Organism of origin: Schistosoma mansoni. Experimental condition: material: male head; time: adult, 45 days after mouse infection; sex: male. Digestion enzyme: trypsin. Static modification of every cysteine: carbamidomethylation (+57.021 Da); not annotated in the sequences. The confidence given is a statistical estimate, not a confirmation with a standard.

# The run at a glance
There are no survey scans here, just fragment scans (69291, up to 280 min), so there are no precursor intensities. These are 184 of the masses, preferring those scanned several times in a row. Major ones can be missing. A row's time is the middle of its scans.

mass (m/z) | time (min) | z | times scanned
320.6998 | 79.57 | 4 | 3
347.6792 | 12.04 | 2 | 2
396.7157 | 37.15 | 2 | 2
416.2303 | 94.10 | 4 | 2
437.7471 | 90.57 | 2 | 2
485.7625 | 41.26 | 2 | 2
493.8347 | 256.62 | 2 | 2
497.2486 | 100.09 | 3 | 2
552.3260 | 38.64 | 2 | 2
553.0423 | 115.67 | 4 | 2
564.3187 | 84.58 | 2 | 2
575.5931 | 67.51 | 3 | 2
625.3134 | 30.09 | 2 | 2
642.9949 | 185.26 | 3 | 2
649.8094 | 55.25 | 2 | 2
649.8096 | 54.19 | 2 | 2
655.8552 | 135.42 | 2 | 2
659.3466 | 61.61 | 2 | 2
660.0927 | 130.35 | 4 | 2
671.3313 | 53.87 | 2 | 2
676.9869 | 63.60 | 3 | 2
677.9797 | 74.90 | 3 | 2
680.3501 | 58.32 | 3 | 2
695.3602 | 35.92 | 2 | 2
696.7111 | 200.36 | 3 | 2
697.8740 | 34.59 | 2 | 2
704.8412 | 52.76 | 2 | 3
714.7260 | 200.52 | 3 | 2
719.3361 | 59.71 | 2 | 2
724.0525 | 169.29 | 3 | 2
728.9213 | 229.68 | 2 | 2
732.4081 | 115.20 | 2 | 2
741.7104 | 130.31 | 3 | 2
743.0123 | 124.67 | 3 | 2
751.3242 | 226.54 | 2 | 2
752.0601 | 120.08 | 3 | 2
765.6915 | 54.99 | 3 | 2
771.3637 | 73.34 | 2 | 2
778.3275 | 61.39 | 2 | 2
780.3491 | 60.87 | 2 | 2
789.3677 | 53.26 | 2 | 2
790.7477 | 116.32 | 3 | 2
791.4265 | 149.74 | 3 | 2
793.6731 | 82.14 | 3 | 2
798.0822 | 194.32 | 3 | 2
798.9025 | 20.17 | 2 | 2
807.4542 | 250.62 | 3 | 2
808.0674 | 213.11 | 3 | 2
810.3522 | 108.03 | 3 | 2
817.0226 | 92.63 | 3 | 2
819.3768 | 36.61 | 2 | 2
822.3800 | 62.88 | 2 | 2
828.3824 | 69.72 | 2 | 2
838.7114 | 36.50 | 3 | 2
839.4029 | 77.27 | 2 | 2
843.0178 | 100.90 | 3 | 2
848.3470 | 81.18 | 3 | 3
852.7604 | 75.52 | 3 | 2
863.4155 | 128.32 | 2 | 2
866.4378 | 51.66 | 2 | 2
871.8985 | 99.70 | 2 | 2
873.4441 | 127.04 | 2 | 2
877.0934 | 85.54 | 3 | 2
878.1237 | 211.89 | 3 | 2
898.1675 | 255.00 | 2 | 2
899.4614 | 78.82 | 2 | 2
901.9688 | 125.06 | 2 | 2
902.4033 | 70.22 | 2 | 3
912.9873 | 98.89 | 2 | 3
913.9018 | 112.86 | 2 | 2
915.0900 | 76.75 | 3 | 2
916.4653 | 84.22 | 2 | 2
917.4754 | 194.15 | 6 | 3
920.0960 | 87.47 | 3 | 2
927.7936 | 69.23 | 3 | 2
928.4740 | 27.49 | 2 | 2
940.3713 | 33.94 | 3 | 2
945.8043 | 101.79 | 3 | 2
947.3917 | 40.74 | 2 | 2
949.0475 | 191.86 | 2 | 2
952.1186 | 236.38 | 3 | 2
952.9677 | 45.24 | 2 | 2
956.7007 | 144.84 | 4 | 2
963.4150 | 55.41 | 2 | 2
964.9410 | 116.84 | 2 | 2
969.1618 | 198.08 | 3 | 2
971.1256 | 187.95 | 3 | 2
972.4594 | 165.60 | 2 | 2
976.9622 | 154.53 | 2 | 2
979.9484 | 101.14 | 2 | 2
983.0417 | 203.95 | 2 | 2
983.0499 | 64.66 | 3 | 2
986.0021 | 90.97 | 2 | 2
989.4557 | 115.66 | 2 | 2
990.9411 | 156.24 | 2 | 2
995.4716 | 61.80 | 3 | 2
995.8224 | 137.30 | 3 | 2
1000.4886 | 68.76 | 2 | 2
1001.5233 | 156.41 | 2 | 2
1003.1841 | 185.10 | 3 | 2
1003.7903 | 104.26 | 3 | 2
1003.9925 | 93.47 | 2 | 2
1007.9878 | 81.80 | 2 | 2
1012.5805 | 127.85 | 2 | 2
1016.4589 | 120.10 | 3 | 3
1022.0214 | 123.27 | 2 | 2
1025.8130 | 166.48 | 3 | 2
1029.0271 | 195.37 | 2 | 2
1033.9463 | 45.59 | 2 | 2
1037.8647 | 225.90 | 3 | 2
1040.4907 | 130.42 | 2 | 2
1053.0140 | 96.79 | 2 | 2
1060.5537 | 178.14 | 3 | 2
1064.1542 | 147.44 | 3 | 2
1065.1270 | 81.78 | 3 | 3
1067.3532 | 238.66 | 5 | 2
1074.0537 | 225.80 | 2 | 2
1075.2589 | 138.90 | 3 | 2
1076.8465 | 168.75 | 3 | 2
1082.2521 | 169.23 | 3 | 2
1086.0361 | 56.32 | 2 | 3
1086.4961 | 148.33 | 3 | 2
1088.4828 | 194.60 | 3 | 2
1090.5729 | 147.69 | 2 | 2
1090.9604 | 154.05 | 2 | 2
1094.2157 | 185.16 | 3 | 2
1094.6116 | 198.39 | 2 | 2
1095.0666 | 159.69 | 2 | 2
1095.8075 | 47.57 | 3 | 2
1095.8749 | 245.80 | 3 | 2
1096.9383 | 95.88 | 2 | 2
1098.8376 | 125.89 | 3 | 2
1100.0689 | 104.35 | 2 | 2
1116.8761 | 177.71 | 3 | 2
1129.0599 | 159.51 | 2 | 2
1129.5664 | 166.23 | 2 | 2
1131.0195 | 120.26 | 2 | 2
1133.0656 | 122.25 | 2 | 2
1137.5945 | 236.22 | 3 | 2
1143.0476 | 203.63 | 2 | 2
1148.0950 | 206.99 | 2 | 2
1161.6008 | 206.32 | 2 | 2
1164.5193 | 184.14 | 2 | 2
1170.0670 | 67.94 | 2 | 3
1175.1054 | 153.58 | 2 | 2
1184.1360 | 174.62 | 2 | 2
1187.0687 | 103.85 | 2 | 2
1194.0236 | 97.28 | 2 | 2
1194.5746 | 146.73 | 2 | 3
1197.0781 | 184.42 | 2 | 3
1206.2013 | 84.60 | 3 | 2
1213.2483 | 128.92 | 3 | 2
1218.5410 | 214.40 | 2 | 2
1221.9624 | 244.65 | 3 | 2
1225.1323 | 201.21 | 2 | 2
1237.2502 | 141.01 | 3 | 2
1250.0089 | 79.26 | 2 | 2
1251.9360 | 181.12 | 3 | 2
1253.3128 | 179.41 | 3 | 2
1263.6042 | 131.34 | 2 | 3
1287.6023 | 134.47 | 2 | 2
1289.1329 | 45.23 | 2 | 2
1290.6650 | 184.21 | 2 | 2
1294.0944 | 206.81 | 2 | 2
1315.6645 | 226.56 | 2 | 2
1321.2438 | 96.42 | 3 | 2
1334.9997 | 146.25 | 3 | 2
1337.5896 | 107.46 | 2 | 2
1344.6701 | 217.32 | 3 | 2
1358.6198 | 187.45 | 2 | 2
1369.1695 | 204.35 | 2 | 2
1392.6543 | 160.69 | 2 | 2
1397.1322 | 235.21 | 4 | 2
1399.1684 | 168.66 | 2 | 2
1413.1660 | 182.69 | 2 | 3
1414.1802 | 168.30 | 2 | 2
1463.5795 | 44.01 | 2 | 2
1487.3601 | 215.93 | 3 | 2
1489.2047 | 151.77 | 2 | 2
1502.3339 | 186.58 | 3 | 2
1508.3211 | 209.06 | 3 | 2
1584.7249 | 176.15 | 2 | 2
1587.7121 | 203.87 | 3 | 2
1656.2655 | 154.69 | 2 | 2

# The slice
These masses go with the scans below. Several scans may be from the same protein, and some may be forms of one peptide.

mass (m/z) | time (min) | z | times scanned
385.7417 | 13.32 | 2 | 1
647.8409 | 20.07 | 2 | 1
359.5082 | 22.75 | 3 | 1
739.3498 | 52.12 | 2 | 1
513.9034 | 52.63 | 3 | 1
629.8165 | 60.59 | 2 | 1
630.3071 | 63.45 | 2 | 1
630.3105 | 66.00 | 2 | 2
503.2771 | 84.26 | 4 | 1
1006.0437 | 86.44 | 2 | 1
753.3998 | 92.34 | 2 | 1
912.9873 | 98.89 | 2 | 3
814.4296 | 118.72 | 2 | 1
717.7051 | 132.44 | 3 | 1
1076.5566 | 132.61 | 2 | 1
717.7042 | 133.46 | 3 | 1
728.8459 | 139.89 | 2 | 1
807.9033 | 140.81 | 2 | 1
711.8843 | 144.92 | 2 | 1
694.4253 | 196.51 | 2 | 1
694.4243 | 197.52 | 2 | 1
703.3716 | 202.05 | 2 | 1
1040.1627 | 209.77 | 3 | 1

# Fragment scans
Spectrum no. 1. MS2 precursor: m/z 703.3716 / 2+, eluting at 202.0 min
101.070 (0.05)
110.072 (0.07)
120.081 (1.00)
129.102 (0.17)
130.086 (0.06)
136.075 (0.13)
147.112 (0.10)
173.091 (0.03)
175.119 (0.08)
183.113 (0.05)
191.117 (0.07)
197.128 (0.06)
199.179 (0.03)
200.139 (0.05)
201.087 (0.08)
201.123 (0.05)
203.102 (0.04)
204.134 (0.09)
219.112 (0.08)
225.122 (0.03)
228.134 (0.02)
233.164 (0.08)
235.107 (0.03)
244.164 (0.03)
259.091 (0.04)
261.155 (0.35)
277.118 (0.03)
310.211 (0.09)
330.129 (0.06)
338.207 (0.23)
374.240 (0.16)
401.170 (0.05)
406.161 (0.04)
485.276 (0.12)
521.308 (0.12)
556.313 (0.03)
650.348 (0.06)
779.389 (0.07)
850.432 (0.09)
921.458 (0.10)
Peptide: [Gln->pyro-Glu]-QIIFAAEEFIGGK [confident, 99%]
Protein: Glycos_transf_1 domain-containing protein (A0A5K4F0U1)
Peak annotations: 120.08 (immonium F), 261.16 (y3), 338.21 (b3), 129.10 (y1-H2O), 374.24 (y4), 521.31 (y5), 485.28 (b4), 921.46 (y9), 147.11 (y1), 850.43 (y8), 204.13 (y2), 310.21 (a3), 201.09 (AE internal), 219.11 (FA internal), 779.39 (y7), 191.12 (FA-CO internal), 330.13 (AEE internal), 130.09 (y1-NH3), 197.13 (a2), 650.35 (y6), 101.07 (immonium Q), 259.09 (EE internal), 406.16 (EEF internal), 556.31 (b5), 277.12 (EF internal), 173.09 (AE-CO internal), 225.12 (b2), 228.13 (IGG internal)

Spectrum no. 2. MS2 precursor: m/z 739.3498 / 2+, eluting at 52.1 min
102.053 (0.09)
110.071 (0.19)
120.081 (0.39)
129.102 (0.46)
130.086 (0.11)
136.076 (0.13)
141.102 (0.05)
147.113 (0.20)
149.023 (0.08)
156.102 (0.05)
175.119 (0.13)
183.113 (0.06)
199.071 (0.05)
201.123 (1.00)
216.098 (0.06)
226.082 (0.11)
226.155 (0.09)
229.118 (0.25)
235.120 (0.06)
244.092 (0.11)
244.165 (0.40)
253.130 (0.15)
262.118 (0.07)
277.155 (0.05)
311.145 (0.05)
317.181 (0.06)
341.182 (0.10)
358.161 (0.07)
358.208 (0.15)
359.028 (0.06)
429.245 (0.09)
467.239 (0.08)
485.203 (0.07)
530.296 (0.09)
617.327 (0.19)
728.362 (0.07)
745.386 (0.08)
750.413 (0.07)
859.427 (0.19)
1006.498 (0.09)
Peptide: DIENFNQSTANPK [confident, 99%]
Protein: Glycos_transf_1 domain-containing protein (A0A5K4F0U1)
Peak annotations: 201.12 (a2), 129.10 (y1-H2O), 244.17 (y2), 120.08 (immonium F), 229.12 (b2), 147.11 (y1), 859.43 (y8), 617.33 (y6), 358.21 (y3), 226.08 (EN-H2O internal), 244.09 (EN internal), 130.09 (y1-NH3), 341.18 (y3-NH3), 530.30 (y5), 226.16 (y2-H2O), 429.25 (y4), 1006.50 (y9), 745.39 (y7), 728.36 (y7-NH3), 262.12 (NF internal), 358.16 (b3), 216.10 (QS internal)

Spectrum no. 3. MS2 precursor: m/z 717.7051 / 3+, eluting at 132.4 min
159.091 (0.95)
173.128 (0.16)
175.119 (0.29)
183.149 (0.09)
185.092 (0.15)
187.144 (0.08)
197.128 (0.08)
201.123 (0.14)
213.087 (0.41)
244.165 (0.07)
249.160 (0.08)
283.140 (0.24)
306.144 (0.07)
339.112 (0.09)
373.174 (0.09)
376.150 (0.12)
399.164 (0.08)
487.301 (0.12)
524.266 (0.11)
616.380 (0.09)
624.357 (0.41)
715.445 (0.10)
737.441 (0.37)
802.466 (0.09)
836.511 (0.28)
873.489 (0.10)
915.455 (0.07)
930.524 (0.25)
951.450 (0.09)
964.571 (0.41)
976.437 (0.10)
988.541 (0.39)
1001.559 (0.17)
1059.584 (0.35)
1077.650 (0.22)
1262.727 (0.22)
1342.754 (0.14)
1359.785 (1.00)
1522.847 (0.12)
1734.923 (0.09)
Peptide: ETWPDYPGQLQVIHQAIR [confident, 99%]
Protein: Glycos_transf_1 domain-containing protein (A0A5K4F0U1)
Peak annotations: 1359.79 (y12), 159.09 (immonium W), 964.57 (y8), 213.09 (b2-H2O), 624.36 (y5), 737.44 (y6), 175.12 (y1), 836.51 (y7), 283.14 (PGQ internal), 1077.65 (y9), 1262.73 (y11), 1342.75 (y12-NH3), 1522.85 (y13), 487.30 (y4), 376.15 (PDY internal), 1734.92 (y15), 399.16 (b3-H2O)

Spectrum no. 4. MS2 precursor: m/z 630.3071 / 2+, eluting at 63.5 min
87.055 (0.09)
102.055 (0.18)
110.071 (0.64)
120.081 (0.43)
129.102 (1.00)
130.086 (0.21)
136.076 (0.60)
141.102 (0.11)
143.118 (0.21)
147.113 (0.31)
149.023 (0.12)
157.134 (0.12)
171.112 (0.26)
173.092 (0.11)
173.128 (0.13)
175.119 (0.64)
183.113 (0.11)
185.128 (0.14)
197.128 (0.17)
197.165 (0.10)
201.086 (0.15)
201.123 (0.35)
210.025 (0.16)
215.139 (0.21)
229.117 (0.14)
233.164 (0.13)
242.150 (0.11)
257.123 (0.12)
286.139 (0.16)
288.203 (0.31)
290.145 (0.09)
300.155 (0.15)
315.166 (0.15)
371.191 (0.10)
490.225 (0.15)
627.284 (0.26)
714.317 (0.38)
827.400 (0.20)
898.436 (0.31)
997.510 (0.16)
Peptide: LDGLGEN[Deamidated]DLNAK [doubtful, 35%]; else LDGLGENDLN[Deamidated]AK [doubtful, 5%]
These differ only in where the modification sits.
Protein: Putative troponin I (A0A3Q0KCV6), if the peptide is right
Peak annotations (first sequence): 129.10 (y1-H2O), 201.12 (a2), 147.11 (y1), 130.09 (y1-NH3), 102.06 (immonium E), 286.14 (b3), 315.17 (y3-NH3), 229.12 (b2), 87.06 (immonium N)

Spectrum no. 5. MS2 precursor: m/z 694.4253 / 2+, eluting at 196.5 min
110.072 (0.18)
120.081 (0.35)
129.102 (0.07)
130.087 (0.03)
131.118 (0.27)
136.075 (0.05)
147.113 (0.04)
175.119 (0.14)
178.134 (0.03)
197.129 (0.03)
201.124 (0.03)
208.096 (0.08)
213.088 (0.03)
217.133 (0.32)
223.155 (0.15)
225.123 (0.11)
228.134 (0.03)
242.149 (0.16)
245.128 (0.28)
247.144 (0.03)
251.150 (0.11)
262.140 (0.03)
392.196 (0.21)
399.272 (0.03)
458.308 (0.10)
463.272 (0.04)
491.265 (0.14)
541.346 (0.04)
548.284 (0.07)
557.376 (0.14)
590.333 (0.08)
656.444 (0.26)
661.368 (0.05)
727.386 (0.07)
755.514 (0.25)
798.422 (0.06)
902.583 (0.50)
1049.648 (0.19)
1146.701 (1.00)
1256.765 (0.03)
Peptide: LQPFFVVVGLLR [confident, 99%]
Protein: Glycos_transf_1 domain-containing protein (A0A5K4F0U1)
Peak annotations: 1146.70 (y10), 902.58 (y8), 120.08 (immonium F), 217.13 (PF-CO internal), 245.13 (PF internal), 656.44 (y6), 755.51 (y7), 392.20 (PFF internal), 1049.65 (y9), 242.15 (b2), 557.38 (y5), 491.27 (PFFV internal), 175.12 (y1), 225.12 (b2-NH3), 458.31 (y4), 590.33 (PFFVV internal), 247.14 (FV internal)

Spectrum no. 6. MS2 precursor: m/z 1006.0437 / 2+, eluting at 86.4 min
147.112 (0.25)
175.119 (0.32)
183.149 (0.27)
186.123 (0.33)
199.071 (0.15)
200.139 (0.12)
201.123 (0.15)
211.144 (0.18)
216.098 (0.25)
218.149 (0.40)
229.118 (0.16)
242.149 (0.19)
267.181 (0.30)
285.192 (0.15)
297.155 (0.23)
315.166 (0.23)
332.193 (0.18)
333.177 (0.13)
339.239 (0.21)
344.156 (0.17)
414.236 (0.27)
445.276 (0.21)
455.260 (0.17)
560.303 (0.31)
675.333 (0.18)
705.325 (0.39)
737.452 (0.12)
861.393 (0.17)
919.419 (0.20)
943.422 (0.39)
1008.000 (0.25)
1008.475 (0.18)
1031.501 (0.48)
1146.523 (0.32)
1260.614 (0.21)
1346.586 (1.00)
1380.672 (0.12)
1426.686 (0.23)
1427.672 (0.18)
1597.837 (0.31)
Peptide: GKVEPLKLDGLGEN[Deamidated]DLNAK [confident, 98%]
Protein: Putative troponin I (A0A3Q0KCV6)
Peak annotations: 1031.50 (y10), 218.15 (y2), 186.12 (b2), 1146.52 (y11), 560.30 (y5), 1597.84 (y15), 267.18 (b3-H2O), 414.24 (b4), 183.15 (PL-CO internal), 147.11 (y1), 315.17 (y3-NH3), 339.24 (PLK internal), 445.28 (y4), 332.19 (y3), 211.14 (PL internal), 675.33 (y6), 861.39 (y8), 229.12 (VE internal), 201.12 (y2-NH3), 285.19 (b3), 200.14 (y2-H2O)

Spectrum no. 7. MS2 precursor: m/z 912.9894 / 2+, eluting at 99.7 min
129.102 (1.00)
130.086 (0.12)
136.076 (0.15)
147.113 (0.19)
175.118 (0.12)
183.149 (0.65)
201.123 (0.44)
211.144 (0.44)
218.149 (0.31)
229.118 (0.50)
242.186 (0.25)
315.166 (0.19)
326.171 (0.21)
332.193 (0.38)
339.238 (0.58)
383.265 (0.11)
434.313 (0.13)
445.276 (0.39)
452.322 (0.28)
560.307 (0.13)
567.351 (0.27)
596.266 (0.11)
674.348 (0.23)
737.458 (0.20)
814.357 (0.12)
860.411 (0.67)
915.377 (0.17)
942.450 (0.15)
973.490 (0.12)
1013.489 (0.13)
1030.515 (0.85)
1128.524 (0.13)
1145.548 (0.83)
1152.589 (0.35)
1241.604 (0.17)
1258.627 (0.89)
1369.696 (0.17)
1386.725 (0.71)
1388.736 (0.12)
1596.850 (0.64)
Compared with scan 6, this peptide measures about 186.11 Da lighter. Shared peaks include scan 6's y1, y2, y3, y4 and y5.
Peptide: VEPLKLDGLGENDLNAK [confident, 99%]
Protein: Putative troponin I (A0A3Q0KCV6)
Peak annotations: 129.10 (y1-H2O), 1258.63 (y12), 1030.52 (y10), 1145.55 (y11), 1386.73 (y13), 860.41 (y8), 183.15 (PL-CO internal), 1596.85 (y15), 339.24 (PLK internal), 229.12 (b2), 201.12 (a2), 211.14 (PL internal), 445.28 (y4), 332.19 (y3), 218.15 (y2), 452.32 (PLKL internal), 567.35 (b5), 242.19 (LK internal), 674.35 (y6), 326.17 (b3), 147.11 (y1), 315.17 (y3-NH3), 1241.60 (y12-NH3), 1369.70 (y13-NH3), 1128.52 (y11-NH3), 1013.49 (y10-NH3), 560.31 (y5), 130.09 (y1-NH3), 973.49 (y9)

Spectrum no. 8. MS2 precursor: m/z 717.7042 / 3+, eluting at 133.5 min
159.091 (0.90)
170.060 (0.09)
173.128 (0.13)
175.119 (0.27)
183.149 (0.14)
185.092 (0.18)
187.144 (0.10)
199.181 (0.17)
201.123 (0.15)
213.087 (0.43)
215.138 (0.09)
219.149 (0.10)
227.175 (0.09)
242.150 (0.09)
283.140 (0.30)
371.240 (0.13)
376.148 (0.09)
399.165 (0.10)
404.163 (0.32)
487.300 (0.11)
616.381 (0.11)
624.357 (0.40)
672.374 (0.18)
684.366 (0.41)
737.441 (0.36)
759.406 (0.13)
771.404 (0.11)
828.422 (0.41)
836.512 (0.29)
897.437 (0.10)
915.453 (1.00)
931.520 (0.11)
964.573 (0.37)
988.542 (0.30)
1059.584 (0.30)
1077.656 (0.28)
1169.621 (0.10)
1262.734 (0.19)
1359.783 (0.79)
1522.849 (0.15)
The same precursor as scan 3. The peaks in common include that scan's y5, y6, y7, y8, y9, y11, y12 and y13.
Peptide: ETWPDYPGQLQVIHQAIR [confident, 99%]
Protein: Glycos_transf_1 domain-containing protein (A0A5K4F0U1)
Peak annotations: 159.09 (immonium W), 1359.78 (y12), 213.09 (b2-H2O), 624.36 (y5), 964.57 (y8), 737.44 (y6), 283.14 (PGQ internal), 836.51 (y7), 1077.66 (y9), 175.12 (y1), 1262.73 (y11), 1522.85 (y13), 487.30 (y4), 399.17 (b3-H2O), 242.15 (QL internal), 376.15 (PDY internal)

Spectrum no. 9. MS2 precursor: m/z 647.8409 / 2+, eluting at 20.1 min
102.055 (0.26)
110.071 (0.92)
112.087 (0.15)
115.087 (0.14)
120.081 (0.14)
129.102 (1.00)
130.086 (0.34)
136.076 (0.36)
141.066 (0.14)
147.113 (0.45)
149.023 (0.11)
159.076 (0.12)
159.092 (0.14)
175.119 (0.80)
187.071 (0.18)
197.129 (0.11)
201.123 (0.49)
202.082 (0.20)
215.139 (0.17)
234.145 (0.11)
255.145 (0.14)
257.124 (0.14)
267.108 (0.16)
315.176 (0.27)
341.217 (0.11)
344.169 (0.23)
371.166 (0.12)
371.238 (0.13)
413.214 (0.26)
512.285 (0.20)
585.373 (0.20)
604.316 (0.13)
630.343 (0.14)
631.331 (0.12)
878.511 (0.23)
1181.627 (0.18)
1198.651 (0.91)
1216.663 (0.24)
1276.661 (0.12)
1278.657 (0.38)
Peptide: SNQSPGIVVHEK [confident, 99%]
Protein: type I protein arginine methyltransferase (A0A5K4FBJ5)
Peak annotations: 129.10 (y1-H2O), 110.07 (immonium H), 147.11 (y1), 130.09 (y1-NH3), 413.21 (y3), 102.06 (immonium E), 878.51 (y8), 202.08 (b2), 512.29 (y4), 604.32 (y11 2+)

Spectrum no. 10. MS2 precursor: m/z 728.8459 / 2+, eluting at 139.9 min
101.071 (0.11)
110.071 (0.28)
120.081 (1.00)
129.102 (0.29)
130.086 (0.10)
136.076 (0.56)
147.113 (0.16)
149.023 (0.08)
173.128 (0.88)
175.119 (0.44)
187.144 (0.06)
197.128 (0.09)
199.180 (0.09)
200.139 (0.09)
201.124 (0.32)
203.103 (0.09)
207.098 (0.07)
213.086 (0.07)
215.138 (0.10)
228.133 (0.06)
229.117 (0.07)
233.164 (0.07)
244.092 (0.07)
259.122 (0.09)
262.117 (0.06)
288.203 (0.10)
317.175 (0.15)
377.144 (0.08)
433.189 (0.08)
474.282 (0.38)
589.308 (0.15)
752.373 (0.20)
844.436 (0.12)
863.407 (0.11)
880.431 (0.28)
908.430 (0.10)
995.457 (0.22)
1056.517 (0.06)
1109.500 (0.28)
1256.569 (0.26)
Peptide: SIFNDQYDWIR [confident, 99%]
Protein: type I protein arginine methyltransferase (A0A5K4FBJ5)
Peak annotations: 120.08 (immonium F), 173.13 (a2), 136.08 (immonium Y), 175.12 (y1), 474.28 (y3), 201.12 (b2), 1109.50 (y8), 880.43 (y6), 1256.57 (y9), 995.46 (y7), 752.37 (y5), 589.31 (y4), 863.41 (y6-NH3), 101.07 (immonium Q), 288.20 (y2), 377.14 (FND internal), 244.09 (DQ internal), 262.12 (FN internal)

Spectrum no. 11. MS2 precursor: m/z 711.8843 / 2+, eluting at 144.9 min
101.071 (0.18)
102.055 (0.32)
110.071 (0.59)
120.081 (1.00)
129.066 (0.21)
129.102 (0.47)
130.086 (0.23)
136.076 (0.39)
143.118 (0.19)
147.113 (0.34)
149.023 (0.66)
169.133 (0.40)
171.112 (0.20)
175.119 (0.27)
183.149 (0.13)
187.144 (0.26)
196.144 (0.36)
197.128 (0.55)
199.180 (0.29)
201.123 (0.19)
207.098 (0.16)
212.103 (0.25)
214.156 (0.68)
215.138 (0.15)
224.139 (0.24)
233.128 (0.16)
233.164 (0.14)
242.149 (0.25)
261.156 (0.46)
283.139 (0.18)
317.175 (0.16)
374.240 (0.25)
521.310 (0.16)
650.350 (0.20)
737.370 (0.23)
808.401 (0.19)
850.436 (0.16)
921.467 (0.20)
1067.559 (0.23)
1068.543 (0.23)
Relative to scan 1, the neutral mass is about 17.03 Da heavier. Recurring here: scan 1's y1, y3, y4, y5, y6, y8 and y9. Shifted by that mass: scan 1's b2 to 242.15.
Peptide: QIIFAAEEFIGGK [confident, 99%]
Protein: Glycos_transf_1 domain-containing protein (A0A5K4F0U1)
Peak annotations: 120.08 (immonium F), 214.16 (a2), 129.10 (y1-H2O), 261.16 (y3), 147.11 (y1), 102.06 (immonium E), 242.15 (b2), 374.24 (y4), 224.14 (b2-H2O), 130.09 (y1-NH3), 1068.54 (y10), 650.35 (y6), 921.47 (y9), 101.07 (a1), 850.44 (y8), 521.31 (y5)

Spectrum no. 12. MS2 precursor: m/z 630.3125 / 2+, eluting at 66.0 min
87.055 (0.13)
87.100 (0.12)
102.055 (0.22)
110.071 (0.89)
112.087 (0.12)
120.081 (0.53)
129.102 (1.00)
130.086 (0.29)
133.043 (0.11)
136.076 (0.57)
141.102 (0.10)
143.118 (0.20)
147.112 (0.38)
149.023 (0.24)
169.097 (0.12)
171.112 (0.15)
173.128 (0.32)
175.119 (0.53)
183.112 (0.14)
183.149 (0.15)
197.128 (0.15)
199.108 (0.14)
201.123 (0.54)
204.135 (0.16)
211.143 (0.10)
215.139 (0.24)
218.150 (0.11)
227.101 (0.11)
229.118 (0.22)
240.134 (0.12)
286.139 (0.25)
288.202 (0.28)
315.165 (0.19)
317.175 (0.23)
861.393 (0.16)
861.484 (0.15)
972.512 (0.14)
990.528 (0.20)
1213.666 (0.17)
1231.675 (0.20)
Against scan 6, the neutral mass is about 751.46 Da lighter. The peaks in common include scan 6's y1, y2 and y8.
Peptide: LDGLGEN[Deamidated]DLNAK [tentative, 60%]; else LDGLGENDLN[Deamidated]AK [doubtful, 15%]
These differ only in where the modification sits.
Protein: Putative troponin I (A0A3Q0KCV6), if the peptide is right
Peak annotations (first sequence): 129.10 (y1-H2O), 201.12 (a2), 147.11 (y1), 130.09 (y1-NH3), 286.14 (b3), 102.06 (immonium E), 229.12 (b2), 315.17 (y3-NH3), 861.39 (y8), 87.06 (immonium N), 218.15 (y2)

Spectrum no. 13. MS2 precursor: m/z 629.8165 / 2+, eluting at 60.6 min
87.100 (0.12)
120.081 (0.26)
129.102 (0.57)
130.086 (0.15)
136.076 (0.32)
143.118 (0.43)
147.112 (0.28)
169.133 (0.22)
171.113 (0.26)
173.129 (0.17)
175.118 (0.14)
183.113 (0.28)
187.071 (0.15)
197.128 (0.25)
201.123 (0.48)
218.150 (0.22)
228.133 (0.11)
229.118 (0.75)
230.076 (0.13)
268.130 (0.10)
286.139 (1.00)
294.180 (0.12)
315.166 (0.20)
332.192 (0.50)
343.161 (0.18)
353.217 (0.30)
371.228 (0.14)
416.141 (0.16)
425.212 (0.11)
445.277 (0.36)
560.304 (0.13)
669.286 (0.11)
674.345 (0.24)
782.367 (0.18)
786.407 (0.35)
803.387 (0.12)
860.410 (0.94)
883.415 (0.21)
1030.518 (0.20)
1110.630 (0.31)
Compared with scan 7, the neutral mass is about 566.35 Da lighter. The peaks in common include that scan's y1, y2, y3, y4, y5, y6, y8 and y10.
Peptide: LDGLGENDLNAK [confident, 99%]
Protein: Putative troponin I (A0A3Q0KCV6)
Peak annotations: 286.14 (b3), 860.41 (y8), 229.12 (b2), 129.10 (y1-H2O), 332.19 (y3), 201.12 (a2), 143.12 (GL-CO internal), 445.28 (y4), 147.11 (y1), 171.11 (GL internal), 674.35 (y6), 218.15 (y2), 315.17 (y3-NH3), 1030.52 (y10), 343.16 (NDL internal), 416.14 (GEND internal), 130.09 (y1-NH3), 187.07 (GE internal), 560.30 (y5), 230.08 (ND internal), 803.39 (y7), 228.13 (LN internal), 268.13 (b3-H2O)

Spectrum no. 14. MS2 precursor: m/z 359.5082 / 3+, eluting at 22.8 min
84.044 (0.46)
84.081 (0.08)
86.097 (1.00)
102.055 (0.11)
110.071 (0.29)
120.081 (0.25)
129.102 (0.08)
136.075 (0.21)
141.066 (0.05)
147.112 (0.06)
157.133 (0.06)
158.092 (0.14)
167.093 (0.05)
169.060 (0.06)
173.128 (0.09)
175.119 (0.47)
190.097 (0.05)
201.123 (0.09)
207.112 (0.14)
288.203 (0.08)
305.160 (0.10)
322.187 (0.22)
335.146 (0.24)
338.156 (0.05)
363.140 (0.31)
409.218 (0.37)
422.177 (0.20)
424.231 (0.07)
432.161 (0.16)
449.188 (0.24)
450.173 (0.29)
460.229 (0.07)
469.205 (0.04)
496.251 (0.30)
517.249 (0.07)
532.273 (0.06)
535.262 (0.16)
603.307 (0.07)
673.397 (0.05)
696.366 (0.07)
Peptide: EGGHSLSSFR [confident, 99%]
Protein: Putative troponin I (A0A3Q0KCV6)
Peak annotations: 86.10 (immonium L/I), 175.12 (y1), 84.04 (immonium E-H2O), 409.22 (y3), 363.14 (b4-H2O), 496.25 (y4), 450.17 (b5-H2O), 110.07 (immonium H), 120.08 (immonium F), 322.19 (y2), 158.09 (y1-NH3), 102.06 (a1), 305.16 (y2-NH3), 201.12 (SL internal), 173.13 (SL-CO internal), 696.37 (y6), 169.06 (b2-H2O)

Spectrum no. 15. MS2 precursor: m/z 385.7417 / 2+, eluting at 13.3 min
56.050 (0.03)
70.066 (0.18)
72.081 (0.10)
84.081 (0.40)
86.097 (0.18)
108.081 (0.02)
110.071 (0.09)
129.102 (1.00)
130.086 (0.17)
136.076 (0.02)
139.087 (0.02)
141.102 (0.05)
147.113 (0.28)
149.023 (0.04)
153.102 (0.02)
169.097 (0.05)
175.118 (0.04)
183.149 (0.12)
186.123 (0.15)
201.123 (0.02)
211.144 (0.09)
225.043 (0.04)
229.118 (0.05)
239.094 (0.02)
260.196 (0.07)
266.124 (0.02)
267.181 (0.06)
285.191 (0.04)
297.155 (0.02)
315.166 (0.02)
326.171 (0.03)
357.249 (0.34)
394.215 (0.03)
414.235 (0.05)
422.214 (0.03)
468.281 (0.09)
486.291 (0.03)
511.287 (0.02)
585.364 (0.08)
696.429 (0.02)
Compared with scan 6, the neutral mass is about 1240.60 Da lighter. Shared peaks include that scan's b2, b3, b4 and y1.
Peptide: GKVEPLK [confident, 99%]
Protein: Putative troponin I (A0A3Q0KCV6)
Peak annotations: 129.10 (y1-H2O), 84.08 (immonium K-NH3), 357.25 (y3), 147.11 (y1), 70.07 (immonium P), 86.10 (immonium L/I), 130.09 (y1-NH3), 186.12 (b2), 183.15 (PL-CO internal), 72.08 (immonium V), 468.28 (y4-H2O), 211.14 (PL internal), 585.36 (y5), 260.20 (y2), 267.18 (b3-H2O), 169.10 (b2-NH3), 414.24 (b4), 229.12 (VE internal), 285.19 (b3), 486.29 (y4), 326.17 (VEP internal), 511.29 (b5), 696.43 (y6-NH3), 201.12 (VE-CO internal)

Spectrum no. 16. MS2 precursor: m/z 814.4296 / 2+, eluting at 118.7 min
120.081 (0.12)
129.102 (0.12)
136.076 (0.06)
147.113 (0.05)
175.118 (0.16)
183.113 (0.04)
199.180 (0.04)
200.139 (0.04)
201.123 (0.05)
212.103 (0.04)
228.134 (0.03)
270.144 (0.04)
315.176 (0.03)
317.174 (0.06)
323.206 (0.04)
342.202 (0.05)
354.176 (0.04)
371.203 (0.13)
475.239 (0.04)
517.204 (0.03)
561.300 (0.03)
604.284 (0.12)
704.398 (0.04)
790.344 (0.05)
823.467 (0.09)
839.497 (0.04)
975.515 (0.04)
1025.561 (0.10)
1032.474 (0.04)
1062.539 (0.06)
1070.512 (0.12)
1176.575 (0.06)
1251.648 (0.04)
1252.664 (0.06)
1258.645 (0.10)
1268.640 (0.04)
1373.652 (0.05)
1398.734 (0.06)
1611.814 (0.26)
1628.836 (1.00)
Peptide: QTFGSGNLSTALYIR [fairly confident, 90%]
Protein: Glycos_transf_1 domain-containing protein (A0A5K4F0U1)
Peak annotations: 175.12 (y1), 120.08 (immonium F), 823.47 (y7), 1398.73 (y13), 136.08 (immonium Y), 212.10 (b2-H2O), 1251.65 (y12)

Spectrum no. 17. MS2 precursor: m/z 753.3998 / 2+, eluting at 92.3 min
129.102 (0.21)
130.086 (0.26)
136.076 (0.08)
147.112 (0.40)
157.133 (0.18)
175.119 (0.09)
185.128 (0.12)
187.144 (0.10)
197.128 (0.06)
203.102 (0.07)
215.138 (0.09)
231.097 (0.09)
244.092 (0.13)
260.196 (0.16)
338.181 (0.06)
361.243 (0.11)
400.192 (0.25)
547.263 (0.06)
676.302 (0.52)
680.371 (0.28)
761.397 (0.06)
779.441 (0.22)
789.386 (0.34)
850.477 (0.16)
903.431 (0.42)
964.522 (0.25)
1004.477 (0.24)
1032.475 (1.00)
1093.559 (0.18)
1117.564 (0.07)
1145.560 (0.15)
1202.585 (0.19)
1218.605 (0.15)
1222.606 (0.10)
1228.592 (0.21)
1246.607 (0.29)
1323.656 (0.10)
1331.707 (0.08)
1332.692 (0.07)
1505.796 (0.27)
Peptide: RQDFEINELTIK [confident, 99%]
Protein: Putative troponin I (A0A3Q0KCV6)
Peak annotations: 1032.48 (b8), 676.30 (b5), 903.43 (b7), 147.11 (y1), 789.39 (b6), 1246.61 (b10), 1505.80 (precursor), 130.09 (y1-NH3), 400.19 (b3), 1004.48 (a8), 1228.59 (b10-H2O), 129.10 (y1-H2O), 260.20 (y2), 1145.56 (b9), 1218.61 (a10), 244.09 (QD internal), 361.24 (y3), 187.14 (LT-CO internal), 215.14 (LT internal), 1117.56 (a9), 761.40 (a6), 547.26 (b4), 197.13 (LT-H2O internal)

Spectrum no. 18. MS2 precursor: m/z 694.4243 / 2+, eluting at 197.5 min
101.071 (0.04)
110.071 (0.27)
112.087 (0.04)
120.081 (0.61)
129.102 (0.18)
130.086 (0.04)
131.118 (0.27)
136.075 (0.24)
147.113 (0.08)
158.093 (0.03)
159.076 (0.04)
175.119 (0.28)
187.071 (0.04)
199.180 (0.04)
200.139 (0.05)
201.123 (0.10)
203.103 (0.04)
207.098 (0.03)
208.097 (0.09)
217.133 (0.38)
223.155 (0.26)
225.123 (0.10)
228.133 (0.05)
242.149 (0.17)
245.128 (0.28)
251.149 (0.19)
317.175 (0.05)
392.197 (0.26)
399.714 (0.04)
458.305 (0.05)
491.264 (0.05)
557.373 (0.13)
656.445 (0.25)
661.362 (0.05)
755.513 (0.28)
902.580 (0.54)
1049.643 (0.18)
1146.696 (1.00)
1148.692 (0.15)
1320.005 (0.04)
Same precursor as scan 5. Recurring here: scan 5's y1, y4, y5, y6, y7, y8, y9 and y10.
Peptide: LQPFFVVVGLLR [confident, 99%]
Protein: Glycos_transf_1 domain-containing protein (A0A5K4F0U1)
Peak annotations: 1146.70 (y10), 120.08 (immonium F), 902.58 (y8), 217.13 (PF-CO internal), 175.12 (y1), 245.13 (PF internal), 755.51 (y7), 392.20 (PFF internal), 656.45 (y6), 1049.64 (y9), 242.15 (b2), 557.37 (y5), 225.12 (b2-NH3), 458.31 (y4), 491.26 (PFFV internal), 101.07 (immonium Q), 112.09 (immonium R-NH3), 158.09 (y1-NH3)

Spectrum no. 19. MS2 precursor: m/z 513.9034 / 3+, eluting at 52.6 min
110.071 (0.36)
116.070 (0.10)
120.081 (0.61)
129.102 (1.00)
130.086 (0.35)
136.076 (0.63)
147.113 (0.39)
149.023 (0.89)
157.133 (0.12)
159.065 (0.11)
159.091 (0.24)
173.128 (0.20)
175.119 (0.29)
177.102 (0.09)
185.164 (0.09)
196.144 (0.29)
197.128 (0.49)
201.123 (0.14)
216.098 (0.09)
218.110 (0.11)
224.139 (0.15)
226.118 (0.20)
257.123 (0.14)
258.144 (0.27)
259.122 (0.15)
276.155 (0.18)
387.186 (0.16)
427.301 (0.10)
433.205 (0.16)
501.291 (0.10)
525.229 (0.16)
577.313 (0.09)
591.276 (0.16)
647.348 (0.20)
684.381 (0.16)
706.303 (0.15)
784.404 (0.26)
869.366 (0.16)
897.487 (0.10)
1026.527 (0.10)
Peptide: QLEGDKYDWEEK [fairly confident, 90%]
Protein: Putative troponin I (A0A3Q0KCV6)
Peak annotations: 129.10 (y1-H2O), 136.08 (immonium Y), 147.11 (y1), 130.09 (y1-NH3), 258.14 (y2-H2O), 159.09 (immonium W), 276.16 (y2), 869.37 (y6), 525.23 (b5-H2O), 591.28 (y4), 387.19 (y3-H2O), 706.30 (y5), 224.14 (b2-H2O)

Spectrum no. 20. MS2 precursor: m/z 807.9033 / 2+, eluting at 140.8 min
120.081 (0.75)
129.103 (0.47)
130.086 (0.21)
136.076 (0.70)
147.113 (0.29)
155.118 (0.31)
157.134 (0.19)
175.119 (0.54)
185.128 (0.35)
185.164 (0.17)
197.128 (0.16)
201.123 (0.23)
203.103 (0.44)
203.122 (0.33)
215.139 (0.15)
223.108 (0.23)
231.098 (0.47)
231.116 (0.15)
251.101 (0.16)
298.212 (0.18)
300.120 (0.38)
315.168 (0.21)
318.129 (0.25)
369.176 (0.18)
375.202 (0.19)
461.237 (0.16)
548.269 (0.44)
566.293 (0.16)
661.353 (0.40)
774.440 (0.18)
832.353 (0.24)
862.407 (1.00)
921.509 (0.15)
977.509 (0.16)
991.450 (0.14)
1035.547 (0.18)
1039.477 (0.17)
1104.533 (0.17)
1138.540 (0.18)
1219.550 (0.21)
Peptide: TESYVNFILSNAEK [confident, 99%]
Protein: type I protein arginine methyltransferase (A0A5K4FBJ5)
Peak annotations: 120.08 (immonium F), 136.08 (immonium Y), 129.10 (y1-H2O), 231.10 (b2), 548.27 (y5), 203.10 (a2), 661.35 (y6), 300.12 (b3-H2O), 147.11 (y1), 318.13 (b3), 201.12 (LS internal), 223.11 (SY-CO internal), 130.09 (y1-NH3), 315.17 (LSN internal), 375.20 (NFI internal), 1035.55 (y9), 774.44 (y7), 251.10 (SY internal), 461.24 (y4), 921.51 (y8)

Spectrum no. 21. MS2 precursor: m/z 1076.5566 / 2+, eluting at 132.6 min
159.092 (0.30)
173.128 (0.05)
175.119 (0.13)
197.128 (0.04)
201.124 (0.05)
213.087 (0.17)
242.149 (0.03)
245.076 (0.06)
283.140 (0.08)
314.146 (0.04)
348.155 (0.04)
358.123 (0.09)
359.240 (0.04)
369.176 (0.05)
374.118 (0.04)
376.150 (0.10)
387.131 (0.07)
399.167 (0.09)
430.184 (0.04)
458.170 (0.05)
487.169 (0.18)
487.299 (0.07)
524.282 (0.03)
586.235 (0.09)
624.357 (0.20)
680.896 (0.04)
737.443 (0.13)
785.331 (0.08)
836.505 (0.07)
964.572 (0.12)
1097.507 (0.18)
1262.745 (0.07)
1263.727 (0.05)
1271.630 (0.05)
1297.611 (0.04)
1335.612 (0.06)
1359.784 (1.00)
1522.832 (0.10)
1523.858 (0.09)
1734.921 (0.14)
Peptide: ETWPDYPGQLQVIHQAIR as its M+1 isotope [confident, 99%]
Protein: Glycos_transf_1 domain-containing protein (A0A5K4F0U1)
Peak annotations: 1359.78 (y12), 159.09 (immonium W), 624.36 (y5), 213.09 (b2-H2O), 1734.92 (y15), 737.44 (y6), 175.12 (y1), 964.57 (y8), 1522.83 (y13), 376.15 (PDY internal), 399.17 (b3-H2O), 283.14 (PGQ internal), 1262.75 (y11), 836.51 (y7), 487.30 (y4), 359.24 (y3), 242.15 (QL internal), 524.28 (PGQLQ internal)

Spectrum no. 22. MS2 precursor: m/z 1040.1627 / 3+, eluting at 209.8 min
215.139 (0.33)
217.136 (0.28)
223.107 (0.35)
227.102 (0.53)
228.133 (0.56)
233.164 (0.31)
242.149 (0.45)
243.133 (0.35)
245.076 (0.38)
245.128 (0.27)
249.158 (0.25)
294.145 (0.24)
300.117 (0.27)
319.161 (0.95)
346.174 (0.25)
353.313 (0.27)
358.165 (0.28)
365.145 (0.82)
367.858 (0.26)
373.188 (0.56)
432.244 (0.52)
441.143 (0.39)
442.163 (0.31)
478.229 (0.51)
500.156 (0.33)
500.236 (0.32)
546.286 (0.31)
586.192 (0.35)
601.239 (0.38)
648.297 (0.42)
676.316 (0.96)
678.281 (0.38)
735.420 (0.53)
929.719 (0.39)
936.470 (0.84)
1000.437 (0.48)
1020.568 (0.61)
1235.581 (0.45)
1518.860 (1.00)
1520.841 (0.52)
Peptide: SYNLLYVGSVEEDTENIQQFIDEIDGK [tentative, 60%]
Protein: Glycos_transf_1 domain-containing protein (A0A5K4F0U1), if the peptide is right
Peak annotations: 676.32 (y6), 319.16 (y3), 936.47 (y8), 365.15 (b3), 432.24 (y4), 478.23 (b4), 223.11 (a2)

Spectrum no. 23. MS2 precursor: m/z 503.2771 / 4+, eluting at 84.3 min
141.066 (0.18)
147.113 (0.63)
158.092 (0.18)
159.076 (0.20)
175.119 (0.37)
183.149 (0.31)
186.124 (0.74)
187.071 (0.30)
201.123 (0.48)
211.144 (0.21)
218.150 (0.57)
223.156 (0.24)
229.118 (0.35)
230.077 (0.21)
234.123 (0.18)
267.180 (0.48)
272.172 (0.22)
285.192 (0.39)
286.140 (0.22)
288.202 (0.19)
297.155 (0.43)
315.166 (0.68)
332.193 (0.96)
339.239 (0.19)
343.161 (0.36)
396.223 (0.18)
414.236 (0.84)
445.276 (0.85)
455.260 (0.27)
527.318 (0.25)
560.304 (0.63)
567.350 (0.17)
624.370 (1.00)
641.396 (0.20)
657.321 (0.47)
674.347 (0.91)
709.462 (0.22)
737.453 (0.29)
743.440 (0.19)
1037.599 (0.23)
Against scan 6, this peptide measures about 0.99 Da lighter. Recurring here: scan 6's b2, b3, b4, y1, y2, y3, y4 and y5. Moved by the same mass: that scan's y6 to 674.35.
Peptide: GKVEPLKLDGLGENDLNAK [confident, 99%]
Protein: Putative troponin I (A0A3Q0KCV6)
Peak annotations: 624.37 (b6), 332.19 (y3), 674.35 (y6), 445.28 (y4), 414.24 (b4), 186.12 (b2), 315.17 (y3-NH3), 560.30 (y5), 147.11 (y1), 218.15 (y2), 201.12 (y2-NH3), 267.18 (b3-H2O), 657.32 (y6-NH3), 285.19 (b3), 343.16 (NDL internal), 229.12 (VE internal), 183.15 (PL-CO internal), 187.07 (GE internal), 1037.60 (b10), 286.14 (LDG internal), 211.14 (PL internal), 230.08 (ND internal), 159.08 (GE-CO internal), 339.24 (PLK internal), 396.22 (b4-H2O), 567.35 (PLKLD internal)

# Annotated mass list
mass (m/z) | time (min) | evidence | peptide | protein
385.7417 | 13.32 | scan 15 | GKVEPLK | Putative troponin I (A0A3Q0KCV6)
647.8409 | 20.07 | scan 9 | SNQSPGIVVHEK | type I protein arginine methyltransferase (A0A5K4FBJ5)
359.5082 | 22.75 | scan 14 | EGGHSLSSFR | Putative troponin I (A0A3Q0KCV6)
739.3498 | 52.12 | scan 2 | DIENFNQSTANPK | Glycos_transf_1 domain-containing protein (A0A5K4F0U1)
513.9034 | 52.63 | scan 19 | QLEGDKYDWEEK | Putative troponin I (A0A3Q0KCV6)
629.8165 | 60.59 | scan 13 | LDGLGENDLNAK | Putative troponin I (A0A3Q0KCV6)
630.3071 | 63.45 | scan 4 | LDGLGEN[Deamidated]DLNAK (only a guess) | Putative troponin I (A0A3Q0KCV6), if the peptide is right
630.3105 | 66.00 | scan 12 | LDGLGEN[Deamidated]DLNAK (uncertain) | Putative troponin I (A0A3Q0KCV6), if the peptide is right
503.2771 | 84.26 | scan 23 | GKVEPLKLDGLGENDLNAK | Putative troponin I (A0A3Q0KCV6)
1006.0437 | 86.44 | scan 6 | GKVEPLKLDGLGEN[Deamidated]DLNAK | Putative troponin I (A0A3Q0KCV6)
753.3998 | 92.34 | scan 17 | RQDFEINELTIK | Putative troponin I (A0A3Q0KCV6)
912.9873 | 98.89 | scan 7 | VEPLKLDGLGENDLNAK | Putative troponin I (A0A3Q0KCV6)
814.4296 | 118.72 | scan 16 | QTFGSGNLSTALYIR | Glycos_transf_1 domain-containing protein (A0A5K4F0U1)
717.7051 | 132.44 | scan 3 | ETWPDYPGQLQVIHQAIR | Glycos_transf_1 domain-containing protein (A0A5K4F0U1)
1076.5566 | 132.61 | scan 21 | ETWPDYPGQLQVIHQAIR as its M+1 isotope | Glycos_transf_1 domain-containing protein (A0A5K4F0U1)
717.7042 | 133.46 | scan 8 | ETWPDYPGQLQVIHQAIR | Glycos_transf_1 domain-containing protein (A0A5K4F0U1)
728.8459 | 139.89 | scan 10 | SIFNDQYDWIR | type I protein arginine methyltransferase (A0A5K4FBJ5)
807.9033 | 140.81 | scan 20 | TESYVNFILSNAEK | type I protein arginine methyltransferase (A0A5K4FBJ5)
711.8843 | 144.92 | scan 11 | QIIFAAEEFIGGK | Glycos_transf_1 domain-containing protein (A0A5K4F0U1)
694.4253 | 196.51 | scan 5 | LQPFFVVVGLLR | Glycos_transf_1 domain-containing protein (A0A5K4F0U1)
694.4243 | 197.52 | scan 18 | LQPFFVVVGLLR | Glycos_transf_1 domain-containing protein (A0A5K4F0U1)
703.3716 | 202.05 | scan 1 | [Gln->pyro-Glu]-QIIFAAEEFIGGK | Glycos_transf_1 domain-containing protein (A0A5K4F0U1)
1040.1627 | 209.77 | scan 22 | SYNLLYVGSVEEDTENIQQFIDEIDGK (uncertain) | Glycos_transf_1 domain-containing protein (A0A5K4F0U1), if the peptide is right

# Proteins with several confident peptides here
- Scans 1, 2, 3, 5, 8, 11, 16, 18 and 21: 5 peptides of Glycos_transf_1 domain-containing protein (A0A5K4F0U1). These scans cover residues 9-23, 48-60, 128-145, 170-181 and 332-344 of its 366 residues. Scan 22 may belong here too.
- Scans 6, 7, 13, 14, 15, 17, 19 and 23: 7 peptides of Putative troponin I (A0A3Q0KCV6). These scans cover residues 113-131, 141-152, 155-166 and 196-205 of its 229 residues. Scans 4 and 12 may belong here too.
- Scans 9, 10 and 20: 3 peptides of type I protein arginine methyltransferase (A0A5K4FBJ5). These scans cover residues 65-75, 129-140 and 223-236 of its 553 residues.